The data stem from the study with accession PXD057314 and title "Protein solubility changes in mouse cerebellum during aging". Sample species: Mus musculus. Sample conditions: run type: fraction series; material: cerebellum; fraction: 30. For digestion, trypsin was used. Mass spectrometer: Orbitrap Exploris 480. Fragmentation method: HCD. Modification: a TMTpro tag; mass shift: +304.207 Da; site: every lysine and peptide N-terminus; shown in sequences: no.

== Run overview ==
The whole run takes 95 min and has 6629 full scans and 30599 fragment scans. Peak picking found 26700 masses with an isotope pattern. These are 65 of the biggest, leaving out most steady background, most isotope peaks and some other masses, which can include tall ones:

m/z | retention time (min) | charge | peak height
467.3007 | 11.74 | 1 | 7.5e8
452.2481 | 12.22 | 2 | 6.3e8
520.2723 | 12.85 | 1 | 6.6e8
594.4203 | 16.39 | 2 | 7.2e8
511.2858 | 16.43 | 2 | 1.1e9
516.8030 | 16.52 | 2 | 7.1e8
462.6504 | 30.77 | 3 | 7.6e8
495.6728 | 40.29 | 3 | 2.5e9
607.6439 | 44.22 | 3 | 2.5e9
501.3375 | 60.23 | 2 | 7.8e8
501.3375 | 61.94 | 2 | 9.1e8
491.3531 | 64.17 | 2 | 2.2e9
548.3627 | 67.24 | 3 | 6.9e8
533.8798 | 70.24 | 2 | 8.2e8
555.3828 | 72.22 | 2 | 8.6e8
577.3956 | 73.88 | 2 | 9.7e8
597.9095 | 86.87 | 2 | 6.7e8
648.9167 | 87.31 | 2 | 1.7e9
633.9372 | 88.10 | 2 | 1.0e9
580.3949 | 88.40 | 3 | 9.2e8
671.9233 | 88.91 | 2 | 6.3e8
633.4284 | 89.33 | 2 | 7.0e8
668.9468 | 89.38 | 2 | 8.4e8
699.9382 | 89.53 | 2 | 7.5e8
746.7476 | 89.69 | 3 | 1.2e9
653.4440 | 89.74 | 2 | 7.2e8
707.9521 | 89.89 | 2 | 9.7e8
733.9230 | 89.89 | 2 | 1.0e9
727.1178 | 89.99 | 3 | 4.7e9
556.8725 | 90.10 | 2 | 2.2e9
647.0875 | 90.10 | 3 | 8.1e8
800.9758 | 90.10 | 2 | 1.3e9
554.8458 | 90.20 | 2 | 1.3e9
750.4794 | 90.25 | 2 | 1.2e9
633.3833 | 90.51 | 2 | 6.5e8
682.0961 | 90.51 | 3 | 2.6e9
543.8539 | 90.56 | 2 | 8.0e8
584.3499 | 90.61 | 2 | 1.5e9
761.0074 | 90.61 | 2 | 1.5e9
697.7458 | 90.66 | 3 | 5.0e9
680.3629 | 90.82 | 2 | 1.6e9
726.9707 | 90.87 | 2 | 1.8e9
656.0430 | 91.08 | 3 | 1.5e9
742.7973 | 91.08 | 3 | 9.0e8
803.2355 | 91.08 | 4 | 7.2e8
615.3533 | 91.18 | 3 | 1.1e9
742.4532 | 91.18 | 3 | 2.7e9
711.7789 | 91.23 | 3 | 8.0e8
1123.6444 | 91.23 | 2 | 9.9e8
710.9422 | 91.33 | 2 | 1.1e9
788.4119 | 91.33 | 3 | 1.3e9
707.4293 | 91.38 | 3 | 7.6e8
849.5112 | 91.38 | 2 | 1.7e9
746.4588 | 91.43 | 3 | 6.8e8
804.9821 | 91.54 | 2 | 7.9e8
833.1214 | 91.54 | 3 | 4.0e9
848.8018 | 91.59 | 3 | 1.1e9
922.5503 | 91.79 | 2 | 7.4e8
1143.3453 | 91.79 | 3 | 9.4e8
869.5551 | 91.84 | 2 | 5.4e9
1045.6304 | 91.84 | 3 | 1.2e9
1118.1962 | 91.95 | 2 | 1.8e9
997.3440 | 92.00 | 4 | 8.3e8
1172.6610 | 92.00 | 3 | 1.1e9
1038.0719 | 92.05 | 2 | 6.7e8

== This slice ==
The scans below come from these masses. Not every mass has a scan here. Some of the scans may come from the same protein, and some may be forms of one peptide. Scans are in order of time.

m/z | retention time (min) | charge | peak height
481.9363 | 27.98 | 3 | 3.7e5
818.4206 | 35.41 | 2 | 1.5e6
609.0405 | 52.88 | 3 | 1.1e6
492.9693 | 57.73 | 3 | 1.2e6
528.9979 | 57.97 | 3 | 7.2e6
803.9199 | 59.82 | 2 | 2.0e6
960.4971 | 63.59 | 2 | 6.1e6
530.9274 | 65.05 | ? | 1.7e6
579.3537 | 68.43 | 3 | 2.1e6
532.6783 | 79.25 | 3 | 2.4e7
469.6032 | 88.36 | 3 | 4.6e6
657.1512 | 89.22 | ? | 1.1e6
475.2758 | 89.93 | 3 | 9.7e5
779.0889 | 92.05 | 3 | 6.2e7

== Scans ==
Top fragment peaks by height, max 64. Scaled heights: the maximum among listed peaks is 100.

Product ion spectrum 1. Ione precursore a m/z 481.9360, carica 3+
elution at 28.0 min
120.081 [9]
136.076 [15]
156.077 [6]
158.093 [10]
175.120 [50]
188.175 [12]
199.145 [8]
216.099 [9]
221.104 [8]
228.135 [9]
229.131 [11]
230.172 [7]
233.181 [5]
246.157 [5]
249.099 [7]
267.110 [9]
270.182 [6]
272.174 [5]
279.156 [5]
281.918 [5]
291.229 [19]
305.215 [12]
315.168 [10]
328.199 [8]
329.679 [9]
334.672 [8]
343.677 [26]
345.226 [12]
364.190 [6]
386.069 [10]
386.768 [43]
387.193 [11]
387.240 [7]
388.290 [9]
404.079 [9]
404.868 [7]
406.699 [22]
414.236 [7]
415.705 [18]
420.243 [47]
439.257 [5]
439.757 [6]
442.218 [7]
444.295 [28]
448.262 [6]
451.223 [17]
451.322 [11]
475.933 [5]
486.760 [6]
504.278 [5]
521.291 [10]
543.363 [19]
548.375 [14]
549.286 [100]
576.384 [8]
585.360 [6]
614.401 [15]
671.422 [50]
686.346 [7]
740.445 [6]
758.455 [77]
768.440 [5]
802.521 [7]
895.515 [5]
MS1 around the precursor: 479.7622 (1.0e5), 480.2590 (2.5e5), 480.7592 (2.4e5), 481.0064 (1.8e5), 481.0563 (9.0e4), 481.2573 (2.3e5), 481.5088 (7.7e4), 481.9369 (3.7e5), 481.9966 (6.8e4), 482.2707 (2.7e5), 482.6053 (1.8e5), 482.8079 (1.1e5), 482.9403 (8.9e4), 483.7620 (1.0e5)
Peak labels: 175.120 = y1; 246.157 = y2; 345.226 = y3; 444.295 = y4; 543.363 = y5; 614.401 = y6; 671.422 = y7; 758.455 = y8; 895.515 = y9; 448.262 = y9^2; 420.243 = b1; 549.286 = b2; 686.346 = b3; 343.677 = b3^2; 387.193 = b4^2; 415.705 = b5^2; 451.223 = b6^2; 158.093 = y1-17; 229.131 = y2-17; 328.199 = y3-17; 740.445 = y8-18; 439.257 = y9-18^2; 334.672 = b3-18^2; 406.699 = b5-18^2; 442.218 = b6-18^2; 521.291 = a2; 475.933 = parent-18^3; 199.145 = int VV; 216.099 = int SGA; 228.135 = int GAV; 249.099 = int EH-18; 267.110 = int EH; 270.182 = int AVV; 315.168 = int SGAV; 305.215 = tag ion; 439.757 = y9-18^2 isotope
Interpretation: DEHSGAVVVAR (prob. 0.99)

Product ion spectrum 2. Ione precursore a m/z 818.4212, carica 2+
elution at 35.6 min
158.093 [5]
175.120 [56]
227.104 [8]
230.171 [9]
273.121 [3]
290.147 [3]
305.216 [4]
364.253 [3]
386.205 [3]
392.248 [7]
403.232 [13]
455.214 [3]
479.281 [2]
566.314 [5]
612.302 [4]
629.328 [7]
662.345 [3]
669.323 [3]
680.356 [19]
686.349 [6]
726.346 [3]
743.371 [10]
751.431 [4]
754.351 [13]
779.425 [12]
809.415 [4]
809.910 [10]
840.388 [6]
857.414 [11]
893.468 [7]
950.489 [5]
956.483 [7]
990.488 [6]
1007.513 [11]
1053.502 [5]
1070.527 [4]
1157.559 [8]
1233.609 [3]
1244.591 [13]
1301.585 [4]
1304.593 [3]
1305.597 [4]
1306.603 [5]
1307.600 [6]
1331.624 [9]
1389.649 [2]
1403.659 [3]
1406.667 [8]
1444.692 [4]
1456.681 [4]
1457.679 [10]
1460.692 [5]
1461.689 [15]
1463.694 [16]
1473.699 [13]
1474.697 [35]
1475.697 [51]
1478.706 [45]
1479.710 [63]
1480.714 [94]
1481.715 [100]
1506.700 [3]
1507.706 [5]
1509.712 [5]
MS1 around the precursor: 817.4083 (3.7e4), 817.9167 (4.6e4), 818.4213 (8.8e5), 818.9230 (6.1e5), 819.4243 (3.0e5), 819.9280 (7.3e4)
Peak labels: 175.120 = y1; 290.147 = y2; 403.232 = y3; 629.328 = y5; 686.349 = y6; 743.371 = y7; 857.414 = y8; 956.483 = y9; 1070.527 = y10; 1157.559 = y11; 1244.591 = y12; 392.248 = b1; 479.281 = b2; 566.314 = b3; 680.356 = b4; 779.425 = b5; 893.468 = b6; 950.489 = b7; 1007.513 = b8; 1233.609 = b10; 158.093 = y1-17; 273.121 = y2-17; 386.205 = y3-17; 612.302 = y5-17; 669.323 = y6-17; 726.346 = y7-17; 840.388 = y8-17; 1053.502 = y10-17; 662.345 = b4-18; 990.488 = b8-17; 1444.692 = b12-17; 364.253 = a1; 751.431 = a5; 809.415 = parent-18^2; 809.910 = parent-17^2; 455.214 = int PELD; 305.216 = tag ion
Interpretation: SSSNVNGGPELDR (prob. 0.99)

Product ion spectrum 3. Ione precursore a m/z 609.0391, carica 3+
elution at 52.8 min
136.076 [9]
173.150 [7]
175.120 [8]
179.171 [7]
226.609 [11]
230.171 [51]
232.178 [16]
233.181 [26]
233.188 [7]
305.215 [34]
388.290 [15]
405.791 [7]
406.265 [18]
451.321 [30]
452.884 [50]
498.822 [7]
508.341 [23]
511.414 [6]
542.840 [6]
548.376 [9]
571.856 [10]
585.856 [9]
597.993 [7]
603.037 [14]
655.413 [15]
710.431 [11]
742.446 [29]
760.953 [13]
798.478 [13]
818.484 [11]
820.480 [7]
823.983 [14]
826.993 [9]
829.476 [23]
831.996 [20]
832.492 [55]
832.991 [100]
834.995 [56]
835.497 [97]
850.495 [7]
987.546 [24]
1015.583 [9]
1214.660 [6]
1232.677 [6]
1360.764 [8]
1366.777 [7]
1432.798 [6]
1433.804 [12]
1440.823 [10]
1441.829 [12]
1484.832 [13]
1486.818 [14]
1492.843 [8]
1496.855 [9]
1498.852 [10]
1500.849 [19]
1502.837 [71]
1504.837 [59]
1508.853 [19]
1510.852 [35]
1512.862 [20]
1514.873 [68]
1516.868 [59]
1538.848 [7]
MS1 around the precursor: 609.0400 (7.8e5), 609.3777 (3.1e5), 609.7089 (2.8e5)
Peak labels: 451.321 = y1; 508.341 = y2; 655.413 = y3; 742.446 = y4; 829.476 = y5; 987.546 = y7; 710.431 = y8^2; 406.265 = b1; 498.822 = b4^2; 585.856 = b6^2; 603.037 = parent-18^3; 305.215 = tag ion
Interpretation: TKGTSSFGK (prob. 0.90)

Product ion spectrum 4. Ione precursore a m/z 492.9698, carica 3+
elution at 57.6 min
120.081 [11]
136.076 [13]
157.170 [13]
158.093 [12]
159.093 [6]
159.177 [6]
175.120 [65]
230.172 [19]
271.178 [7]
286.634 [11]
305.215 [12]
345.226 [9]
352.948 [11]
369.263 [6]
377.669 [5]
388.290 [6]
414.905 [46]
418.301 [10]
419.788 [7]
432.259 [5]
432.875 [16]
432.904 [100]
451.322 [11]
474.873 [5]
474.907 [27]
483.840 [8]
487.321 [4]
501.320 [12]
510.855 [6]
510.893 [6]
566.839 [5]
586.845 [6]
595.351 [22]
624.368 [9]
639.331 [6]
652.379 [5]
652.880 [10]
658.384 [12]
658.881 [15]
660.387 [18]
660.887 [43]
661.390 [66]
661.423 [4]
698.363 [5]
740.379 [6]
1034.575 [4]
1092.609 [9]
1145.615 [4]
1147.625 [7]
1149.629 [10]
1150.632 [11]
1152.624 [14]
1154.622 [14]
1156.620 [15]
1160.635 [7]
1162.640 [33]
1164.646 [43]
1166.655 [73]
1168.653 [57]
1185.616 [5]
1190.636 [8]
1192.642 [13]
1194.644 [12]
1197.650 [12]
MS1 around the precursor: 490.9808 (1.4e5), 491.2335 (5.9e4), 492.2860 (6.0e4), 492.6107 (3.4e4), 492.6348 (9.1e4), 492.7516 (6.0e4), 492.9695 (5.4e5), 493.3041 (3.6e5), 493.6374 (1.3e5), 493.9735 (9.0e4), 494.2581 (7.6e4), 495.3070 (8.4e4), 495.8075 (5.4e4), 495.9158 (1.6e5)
Peak labels: 175.120 = y1; 345.226 = y3; 639.331 = y5; 740.379 = y6; 369.263 = b1^2; 419.788 = b2^2; 501.320 = b3^2; 566.839 = b4^2; 595.351 = b5^2; 158.093 = y1-17; 271.178 = y2-17; 136.076 = Y immonium; 305.215 = tag ion
Interpretation: KTYMGLR (prob. 0.99)

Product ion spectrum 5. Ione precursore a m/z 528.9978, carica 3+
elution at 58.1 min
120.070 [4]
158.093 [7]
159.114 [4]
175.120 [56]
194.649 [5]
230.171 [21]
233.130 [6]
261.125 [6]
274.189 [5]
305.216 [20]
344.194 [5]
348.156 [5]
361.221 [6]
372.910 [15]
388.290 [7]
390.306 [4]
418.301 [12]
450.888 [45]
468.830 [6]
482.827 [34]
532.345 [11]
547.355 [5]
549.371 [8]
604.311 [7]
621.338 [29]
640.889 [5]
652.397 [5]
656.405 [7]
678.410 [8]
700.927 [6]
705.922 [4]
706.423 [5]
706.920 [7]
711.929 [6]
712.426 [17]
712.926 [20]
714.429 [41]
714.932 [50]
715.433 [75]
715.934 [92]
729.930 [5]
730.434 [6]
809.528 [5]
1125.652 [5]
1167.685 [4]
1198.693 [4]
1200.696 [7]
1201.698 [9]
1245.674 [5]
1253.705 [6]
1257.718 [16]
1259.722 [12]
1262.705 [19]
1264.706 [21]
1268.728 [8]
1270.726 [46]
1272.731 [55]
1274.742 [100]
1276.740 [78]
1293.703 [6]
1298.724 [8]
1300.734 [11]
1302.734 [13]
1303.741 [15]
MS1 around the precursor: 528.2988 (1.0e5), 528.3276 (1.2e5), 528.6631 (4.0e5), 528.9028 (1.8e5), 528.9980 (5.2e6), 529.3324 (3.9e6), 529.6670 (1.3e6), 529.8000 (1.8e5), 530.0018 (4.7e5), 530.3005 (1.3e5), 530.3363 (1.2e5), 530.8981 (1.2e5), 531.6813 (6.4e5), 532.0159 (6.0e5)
Peak labels: 175.120 = y1; 274.189 = y2; 361.221 = y3; 621.338 = y5; 1167.685 = y7; 418.301 = b1; 532.345 = b2; 482.827 = b3^2; 656.405 = b6^2; 158.093 = y1-17; 344.194 = y3-17; 604.311 = y5-17; 390.306 = a1; 305.216 = tag ion
Interpretation: LNKPYSVR (prob. 0.99)

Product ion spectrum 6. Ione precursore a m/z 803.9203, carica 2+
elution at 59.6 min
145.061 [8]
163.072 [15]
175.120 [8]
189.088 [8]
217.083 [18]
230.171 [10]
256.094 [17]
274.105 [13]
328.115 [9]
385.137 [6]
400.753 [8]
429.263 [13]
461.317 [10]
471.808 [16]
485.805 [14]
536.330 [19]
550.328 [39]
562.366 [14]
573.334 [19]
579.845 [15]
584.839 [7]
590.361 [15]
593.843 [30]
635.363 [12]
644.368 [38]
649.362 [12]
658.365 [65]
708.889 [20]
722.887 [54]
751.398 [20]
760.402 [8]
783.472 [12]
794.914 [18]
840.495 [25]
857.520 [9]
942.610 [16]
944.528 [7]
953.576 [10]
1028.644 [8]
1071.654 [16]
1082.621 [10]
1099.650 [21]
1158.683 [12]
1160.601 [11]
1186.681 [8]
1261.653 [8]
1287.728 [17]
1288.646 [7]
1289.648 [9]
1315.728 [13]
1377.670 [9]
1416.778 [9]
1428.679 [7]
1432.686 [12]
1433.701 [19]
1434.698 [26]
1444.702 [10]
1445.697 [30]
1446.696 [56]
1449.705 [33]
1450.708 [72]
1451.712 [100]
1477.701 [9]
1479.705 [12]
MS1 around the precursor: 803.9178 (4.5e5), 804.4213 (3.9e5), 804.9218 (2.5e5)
Peak labels: 163.072 = y2; 461.317 = b1; 590.361 = b2; 857.520 = b5; 485.805 = b6^2; 1099.650 = b7; 550.328 = b7^2; 1186.681 = b8; 593.843 = b8^2; 1315.728 = b9; 658.365 = b9^2; 722.887 = b10^2; 751.398 = b11^2; 145.061 = y2-18; 274.105 = y3-18; 573.334 = b2-17; 783.472 = b4-17; 840.495 = b5-17; 953.576 = b6-17; 1082.621 = b7-17; 584.839 = b8-18^2; 649.362 = b9-18^2; 562.366 = a2; 1071.654 = a7; 1158.683 = a8; 1287.728 = a9; 794.914 = parent-18^2
Interpretation: REPLGLESEEGS (prob. 0.99)

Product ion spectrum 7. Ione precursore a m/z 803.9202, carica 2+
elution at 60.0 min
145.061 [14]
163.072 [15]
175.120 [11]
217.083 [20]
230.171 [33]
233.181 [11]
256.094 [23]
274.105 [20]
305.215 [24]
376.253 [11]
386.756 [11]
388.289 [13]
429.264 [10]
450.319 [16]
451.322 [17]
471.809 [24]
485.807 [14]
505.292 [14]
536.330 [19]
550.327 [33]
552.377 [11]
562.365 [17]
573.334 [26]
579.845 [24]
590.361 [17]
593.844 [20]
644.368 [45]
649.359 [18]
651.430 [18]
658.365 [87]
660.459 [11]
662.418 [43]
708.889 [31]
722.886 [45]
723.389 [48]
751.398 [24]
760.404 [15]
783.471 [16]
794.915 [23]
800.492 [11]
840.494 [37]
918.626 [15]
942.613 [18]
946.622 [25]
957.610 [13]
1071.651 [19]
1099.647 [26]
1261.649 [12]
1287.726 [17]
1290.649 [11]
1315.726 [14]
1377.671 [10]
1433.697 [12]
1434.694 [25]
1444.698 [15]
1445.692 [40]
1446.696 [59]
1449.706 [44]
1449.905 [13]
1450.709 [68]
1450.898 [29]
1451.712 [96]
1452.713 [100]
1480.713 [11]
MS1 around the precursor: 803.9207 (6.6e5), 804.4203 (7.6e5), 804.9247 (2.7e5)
The same precursor as scan 6 and at about the same time. Shared peaks include scan 6's b7, b7^2, b8^2, b9, b9^2, b10^2, b11^2 and y2.
Peak labels: 163.072 = y2; 590.361 = b2; 800.492 = b4; 485.807 = b6^2; 1099.647 = b7; 550.327 = b7^2; 593.844 = b8^2; 1315.726 = b9; 658.365 = b9^2; 722.886 = b10^2; 751.398 = b11^2; 145.061 = y2-18; 274.105 = y3-18; 573.334 = b2-17; 783.471 = b4-17; 840.494 = b5-17; 649.359 = b9-18^2; 562.365 = a2; 1071.651 = a7; 1287.726 = a9; 794.915 = parent-18^2; 305.215 = tag ion; 723.389 = b10^2 isotope
Interpretation: REPLGLESEEGS (prob. 0.99)

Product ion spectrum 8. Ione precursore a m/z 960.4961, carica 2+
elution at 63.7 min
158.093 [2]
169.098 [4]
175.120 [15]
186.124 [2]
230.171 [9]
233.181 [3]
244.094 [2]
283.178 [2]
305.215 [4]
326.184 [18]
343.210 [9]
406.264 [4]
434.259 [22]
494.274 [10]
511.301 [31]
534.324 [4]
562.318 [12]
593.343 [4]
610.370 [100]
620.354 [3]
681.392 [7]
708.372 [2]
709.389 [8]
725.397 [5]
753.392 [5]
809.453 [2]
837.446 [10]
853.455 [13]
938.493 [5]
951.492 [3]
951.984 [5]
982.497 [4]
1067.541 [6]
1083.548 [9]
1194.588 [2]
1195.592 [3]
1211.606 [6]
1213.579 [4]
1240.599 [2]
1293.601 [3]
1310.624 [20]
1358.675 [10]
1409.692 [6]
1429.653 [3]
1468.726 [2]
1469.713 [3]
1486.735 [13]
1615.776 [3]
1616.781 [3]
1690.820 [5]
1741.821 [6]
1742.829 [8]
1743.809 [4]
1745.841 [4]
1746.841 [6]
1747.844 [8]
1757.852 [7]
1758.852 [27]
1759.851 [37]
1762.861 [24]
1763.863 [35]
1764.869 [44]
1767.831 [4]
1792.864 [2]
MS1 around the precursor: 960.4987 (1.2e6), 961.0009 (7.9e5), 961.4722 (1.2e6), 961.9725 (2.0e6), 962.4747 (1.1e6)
Peak labels: 175.120 = y1; 343.210 = y3; 511.301 = y5; 610.370 = y6; 725.397 = y7; 853.455 = y8; 982.497 = y9; 1083.548 = y10; 1211.606 = y11; 1358.675 = y12; 1486.735 = y13; 434.259 = b1; 562.318 = b2; 709.389 = b3; 837.446 = b4; 938.493 = b5; 1067.541 = b6; 1195.592 = b7; 1310.624 = b8; 1409.692 = b9; 158.093 = y1-17; 326.184 = y3-17; 494.274 = y5-17; 593.343 = y6-17; 708.372 = y7-17; 1194.588 = y11-17; 1468.726 = y13-18; 1469.713 = y13-17; 1293.601 = b8-17; 406.264 = a1; 534.324 = a2; 681.392 = a3; 809.453 = a4; 951.492 = parent-18^2; 951.984 = parent-17^2; 169.098 = int PA; 244.094 = int QD; 305.215 = tag ion
Interpretation: EQFQTEQDVPAPAR (prob. 0.99)
Another precursor seems to contribute: STSETTEEAFSSSVR (2+), giving 753.392 = y7; 1213.579 = y11; 1240.599 = b9; 1429.653 = y13

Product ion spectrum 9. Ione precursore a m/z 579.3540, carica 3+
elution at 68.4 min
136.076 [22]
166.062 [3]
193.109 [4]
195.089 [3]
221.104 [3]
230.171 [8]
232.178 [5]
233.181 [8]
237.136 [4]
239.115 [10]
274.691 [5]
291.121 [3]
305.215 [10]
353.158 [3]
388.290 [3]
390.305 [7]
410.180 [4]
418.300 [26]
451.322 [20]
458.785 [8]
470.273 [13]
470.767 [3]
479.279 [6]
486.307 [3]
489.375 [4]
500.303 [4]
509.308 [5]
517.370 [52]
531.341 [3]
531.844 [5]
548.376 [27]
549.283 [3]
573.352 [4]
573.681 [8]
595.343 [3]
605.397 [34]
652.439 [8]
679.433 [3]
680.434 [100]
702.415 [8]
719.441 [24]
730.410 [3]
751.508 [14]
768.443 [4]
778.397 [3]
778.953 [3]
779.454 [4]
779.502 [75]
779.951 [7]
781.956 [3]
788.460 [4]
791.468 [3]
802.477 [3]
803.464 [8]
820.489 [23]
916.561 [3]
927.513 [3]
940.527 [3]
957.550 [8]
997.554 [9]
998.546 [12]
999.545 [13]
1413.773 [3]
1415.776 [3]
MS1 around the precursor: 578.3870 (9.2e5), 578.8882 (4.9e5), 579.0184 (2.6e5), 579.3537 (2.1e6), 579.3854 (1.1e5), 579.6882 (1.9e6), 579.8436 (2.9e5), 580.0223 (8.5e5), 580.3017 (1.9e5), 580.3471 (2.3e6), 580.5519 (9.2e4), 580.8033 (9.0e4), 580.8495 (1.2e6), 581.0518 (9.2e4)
Peak labels: 451.322 = y1; 548.376 = y2; 274.691 = y2^2; 605.397 = y3; 719.441 = y4; 820.489 = y5; 957.550 = y6; 479.279 = y6^2; 418.300 = b1; 517.370 = b2; 680.434 = b3; 779.502 = b4; 916.561 = b5; 458.785 = b5^2; 509.308 = b6^2; 702.415 = y4-17; 802.477 = y5-18; 803.464 = y5-17; 940.527 = y6-17; 470.273 = y6-18^2; 470.767 = y6-17^2; 500.303 = b6-18^2; 390.305 = a1; 489.375 = a2; 652.439 = a3; 751.508 = a4; 573.352 = parent-18^3; 573.681 = parent-17^3; 221.104 = int HT-18; 237.136 = int VH; 239.115 = int HT; 353.158 = int HTN; 410.180 = int HTNG; 136.076 = Y immonium; 305.215 = tag ion
Interpretation: LVYVHTNGPK (prob. 0.99)

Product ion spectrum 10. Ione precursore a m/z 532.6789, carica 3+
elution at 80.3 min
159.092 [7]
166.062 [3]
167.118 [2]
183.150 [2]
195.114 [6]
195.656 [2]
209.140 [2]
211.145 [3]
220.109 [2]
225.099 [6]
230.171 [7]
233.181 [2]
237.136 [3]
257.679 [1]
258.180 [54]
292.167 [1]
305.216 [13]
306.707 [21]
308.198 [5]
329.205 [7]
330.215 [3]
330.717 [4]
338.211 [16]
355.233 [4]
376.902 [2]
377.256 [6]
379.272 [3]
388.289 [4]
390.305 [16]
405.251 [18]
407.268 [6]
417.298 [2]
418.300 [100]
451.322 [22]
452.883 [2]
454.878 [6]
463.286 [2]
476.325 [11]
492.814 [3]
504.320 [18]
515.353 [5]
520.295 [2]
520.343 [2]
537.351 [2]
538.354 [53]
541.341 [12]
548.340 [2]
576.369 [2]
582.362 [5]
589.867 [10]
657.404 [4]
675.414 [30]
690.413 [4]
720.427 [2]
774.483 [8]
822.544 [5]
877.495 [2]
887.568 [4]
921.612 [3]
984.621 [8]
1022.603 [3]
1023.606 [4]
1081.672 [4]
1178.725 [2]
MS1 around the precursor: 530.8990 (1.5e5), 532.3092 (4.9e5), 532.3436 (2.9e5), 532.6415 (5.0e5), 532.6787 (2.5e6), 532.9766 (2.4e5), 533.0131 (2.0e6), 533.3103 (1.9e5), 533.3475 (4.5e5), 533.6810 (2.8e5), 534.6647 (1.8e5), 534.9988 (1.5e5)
Peak labels: 451.322 = y1; 538.354 = y2; 675.414 = y3; 338.211 = y3^2; 774.483 = y4; 887.568 = y5; 984.621 = y6; 492.814 = y6^2; 1081.672 = y7; 541.341 = y7^2; 1178.725 = y8; 589.867 = y8^2; 418.300 = b1; 515.353 = b2; 822.544 = b5; 921.612 = b6; 520.343 = y2-18; 657.404 = y3-18; 329.205 = y3-18^2; 390.305 = a1; 167.118 = int PP-28; 183.150 = int PL-28; 195.114 = int PP; 209.140 = int VH-28; 211.145 = int PL; 225.099 = int HS; 237.136 = int VH; 292.167 = int PPP; 308.198 = int PPL; 405.251 = int PPPL; 407.268 = int PPLV; 504.320 = int PPPLV; 305.216 = tag ion
Interpretation: IPPPLVHSK (prob. 0.99)

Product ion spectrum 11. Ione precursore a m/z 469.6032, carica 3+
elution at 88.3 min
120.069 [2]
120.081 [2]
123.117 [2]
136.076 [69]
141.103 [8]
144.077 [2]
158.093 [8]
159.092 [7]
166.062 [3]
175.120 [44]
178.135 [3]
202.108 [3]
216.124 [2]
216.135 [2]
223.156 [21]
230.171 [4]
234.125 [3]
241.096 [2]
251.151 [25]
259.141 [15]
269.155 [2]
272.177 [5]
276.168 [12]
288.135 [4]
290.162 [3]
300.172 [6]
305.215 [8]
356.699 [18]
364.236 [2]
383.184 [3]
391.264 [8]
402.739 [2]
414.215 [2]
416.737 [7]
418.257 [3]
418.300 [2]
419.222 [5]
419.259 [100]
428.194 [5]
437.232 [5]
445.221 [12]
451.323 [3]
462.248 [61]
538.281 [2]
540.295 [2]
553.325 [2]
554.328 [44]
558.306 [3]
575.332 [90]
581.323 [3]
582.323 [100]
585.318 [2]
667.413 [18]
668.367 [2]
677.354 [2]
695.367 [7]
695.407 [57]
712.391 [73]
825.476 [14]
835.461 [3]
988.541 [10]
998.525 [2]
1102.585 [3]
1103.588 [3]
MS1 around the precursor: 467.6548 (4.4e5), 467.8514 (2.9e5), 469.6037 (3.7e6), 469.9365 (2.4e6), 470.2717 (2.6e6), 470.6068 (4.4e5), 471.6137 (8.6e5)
Peak labels: 175.120 = y1; 276.168 = y2; 462.248 = y3; 575.332 = y4; 712.391 = y5; 356.699 = y5^2; 825.476 = y6; 988.541 = y7; 419.259 = b1; 582.323 = b2; 695.407 = b3; 416.737 = b4^2; 158.093 = y1-17; 259.141 = y2-17; 445.221 = y3-17; 558.306 = y4-17; 695.367 = y5-17; 391.264 = a1; 554.328 = a2; 667.413 = a3; 223.156 = int LH-28; 251.151 = int LH; 272.177 = int LW-28; 288.135 = int WT; 300.172 = int LW; 364.236 = int LHL; 414.215 = int YLH; 437.232 = int HLW; 538.281 = int HLWT; 136.076 = Y immonium; 159.092 = W immonium; 305.215 = tag ion
Interpretation: NYLHLWTR (prob. 0.99)

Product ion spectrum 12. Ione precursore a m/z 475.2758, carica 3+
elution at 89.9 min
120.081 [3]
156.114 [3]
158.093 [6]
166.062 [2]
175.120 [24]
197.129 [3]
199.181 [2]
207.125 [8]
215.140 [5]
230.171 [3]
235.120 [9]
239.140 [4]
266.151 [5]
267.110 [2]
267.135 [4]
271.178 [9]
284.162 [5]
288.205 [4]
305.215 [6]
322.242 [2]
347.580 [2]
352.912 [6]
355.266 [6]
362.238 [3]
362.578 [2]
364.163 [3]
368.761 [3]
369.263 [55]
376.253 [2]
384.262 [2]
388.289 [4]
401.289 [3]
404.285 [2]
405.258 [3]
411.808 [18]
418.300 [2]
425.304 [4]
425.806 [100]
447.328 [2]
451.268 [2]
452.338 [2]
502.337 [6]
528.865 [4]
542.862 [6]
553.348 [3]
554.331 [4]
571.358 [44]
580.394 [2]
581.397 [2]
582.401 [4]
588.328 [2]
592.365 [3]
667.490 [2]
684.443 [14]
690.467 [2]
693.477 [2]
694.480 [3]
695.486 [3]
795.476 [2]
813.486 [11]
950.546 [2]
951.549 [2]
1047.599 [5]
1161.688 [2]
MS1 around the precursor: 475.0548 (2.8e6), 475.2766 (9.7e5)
Peak labels: 175.120 = y1; 288.205 = y2; 451.268 = y3; 588.328 = y4; 592.365 = b3; 158.093 = y1-17; 271.178 = y2-17; 305.215 = tag ion
Interpretation: SLSMLHYLR (prob. 0.90)

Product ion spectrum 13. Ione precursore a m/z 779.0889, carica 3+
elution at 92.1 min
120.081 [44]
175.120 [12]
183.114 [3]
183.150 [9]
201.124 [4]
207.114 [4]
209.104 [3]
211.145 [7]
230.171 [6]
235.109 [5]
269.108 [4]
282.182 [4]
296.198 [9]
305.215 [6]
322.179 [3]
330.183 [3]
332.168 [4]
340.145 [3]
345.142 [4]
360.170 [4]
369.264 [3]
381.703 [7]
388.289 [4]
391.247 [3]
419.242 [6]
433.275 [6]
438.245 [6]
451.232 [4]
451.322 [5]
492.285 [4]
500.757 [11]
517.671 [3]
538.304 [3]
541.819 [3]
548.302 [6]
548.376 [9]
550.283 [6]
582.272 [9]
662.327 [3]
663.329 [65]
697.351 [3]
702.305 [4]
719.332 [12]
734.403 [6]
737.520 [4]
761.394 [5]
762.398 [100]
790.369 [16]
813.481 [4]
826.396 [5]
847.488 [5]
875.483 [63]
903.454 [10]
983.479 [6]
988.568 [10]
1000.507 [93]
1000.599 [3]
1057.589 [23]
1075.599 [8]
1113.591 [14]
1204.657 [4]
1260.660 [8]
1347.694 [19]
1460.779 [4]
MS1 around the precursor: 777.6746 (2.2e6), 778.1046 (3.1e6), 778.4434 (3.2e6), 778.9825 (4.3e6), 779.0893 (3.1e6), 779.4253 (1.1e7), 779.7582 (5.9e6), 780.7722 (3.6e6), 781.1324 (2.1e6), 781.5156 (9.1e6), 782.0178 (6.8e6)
Peak labels: 175.120 = y1; 451.232 = y3; 582.272 = y4; 719.332 = y5; 360.170 = y5^2; 790.369 = y6; 903.454 = y7; 1000.507 = y8; 500.757 = y8^2; 1113.591 = y9; 1260.660 = y10; 1347.694 = y11; 1460.779 = y12; 433.275 = b1; 548.302 = b2; 663.329 = b3; 762.398 = b4; 875.483 = b5; 988.568 = b6; 1075.599 = b7; 702.305 = y5-17; 983.479 = y8-17; 1057.589 = b7-18; 1204.657 = b8-18; 734.403 = a4; 847.488 = a5; 183.114 = int IS-18; 183.150 = int LP-28; 201.124 = int IS; 207.114 = int SF-28; 209.104 = int AH; 211.145 = int LP; 235.109 = int SF; 269.108 = int HM; 282.182 = int PLA; 340.145 = int AHM; 419.242 = int PLAH; 550.283 = int PLAHM; 697.351 = int PLAHMF; 120.081 = F immonium; 305.215 = tag ion
Interpretation: QDDVLISFLPLAHMFER (prob. 0.99)

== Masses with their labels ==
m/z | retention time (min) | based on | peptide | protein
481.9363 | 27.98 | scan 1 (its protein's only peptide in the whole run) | DEHSGAVVVAR | Mpp3 (rests on one peptide)
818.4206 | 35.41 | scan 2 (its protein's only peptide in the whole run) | SSSNVNGGPELDR | Dclk2 (rests on one peptide)
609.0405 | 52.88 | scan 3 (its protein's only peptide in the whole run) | TKGTSSFGK | Rpl37 (rests on one peptide)
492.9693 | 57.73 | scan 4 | KTYMGLR | Clasp2
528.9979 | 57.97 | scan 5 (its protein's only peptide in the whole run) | LNKPYSVR | Hid1 (rests on one peptide)
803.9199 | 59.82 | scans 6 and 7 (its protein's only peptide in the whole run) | REPLGLESEEGS | Rnf25 (rests on one peptide)
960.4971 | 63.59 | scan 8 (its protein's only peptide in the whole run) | EQFQTEQDVPAPAR | Rnf170 (rests on one peptide)
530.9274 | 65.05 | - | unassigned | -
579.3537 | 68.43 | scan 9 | LVYVHTNGPK | Dhx30
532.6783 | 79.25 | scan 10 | IPPPLVHSK | Ckmt1
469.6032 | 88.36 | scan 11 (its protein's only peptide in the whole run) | NYLHLWTR | Smchd1 (rests on one peptide)
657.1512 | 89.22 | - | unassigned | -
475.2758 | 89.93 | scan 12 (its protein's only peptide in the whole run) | SLSMLHYLR | Gse1 (rests on one peptide)
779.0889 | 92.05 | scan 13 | QDDVLISFLPLAHMFER | Acsl6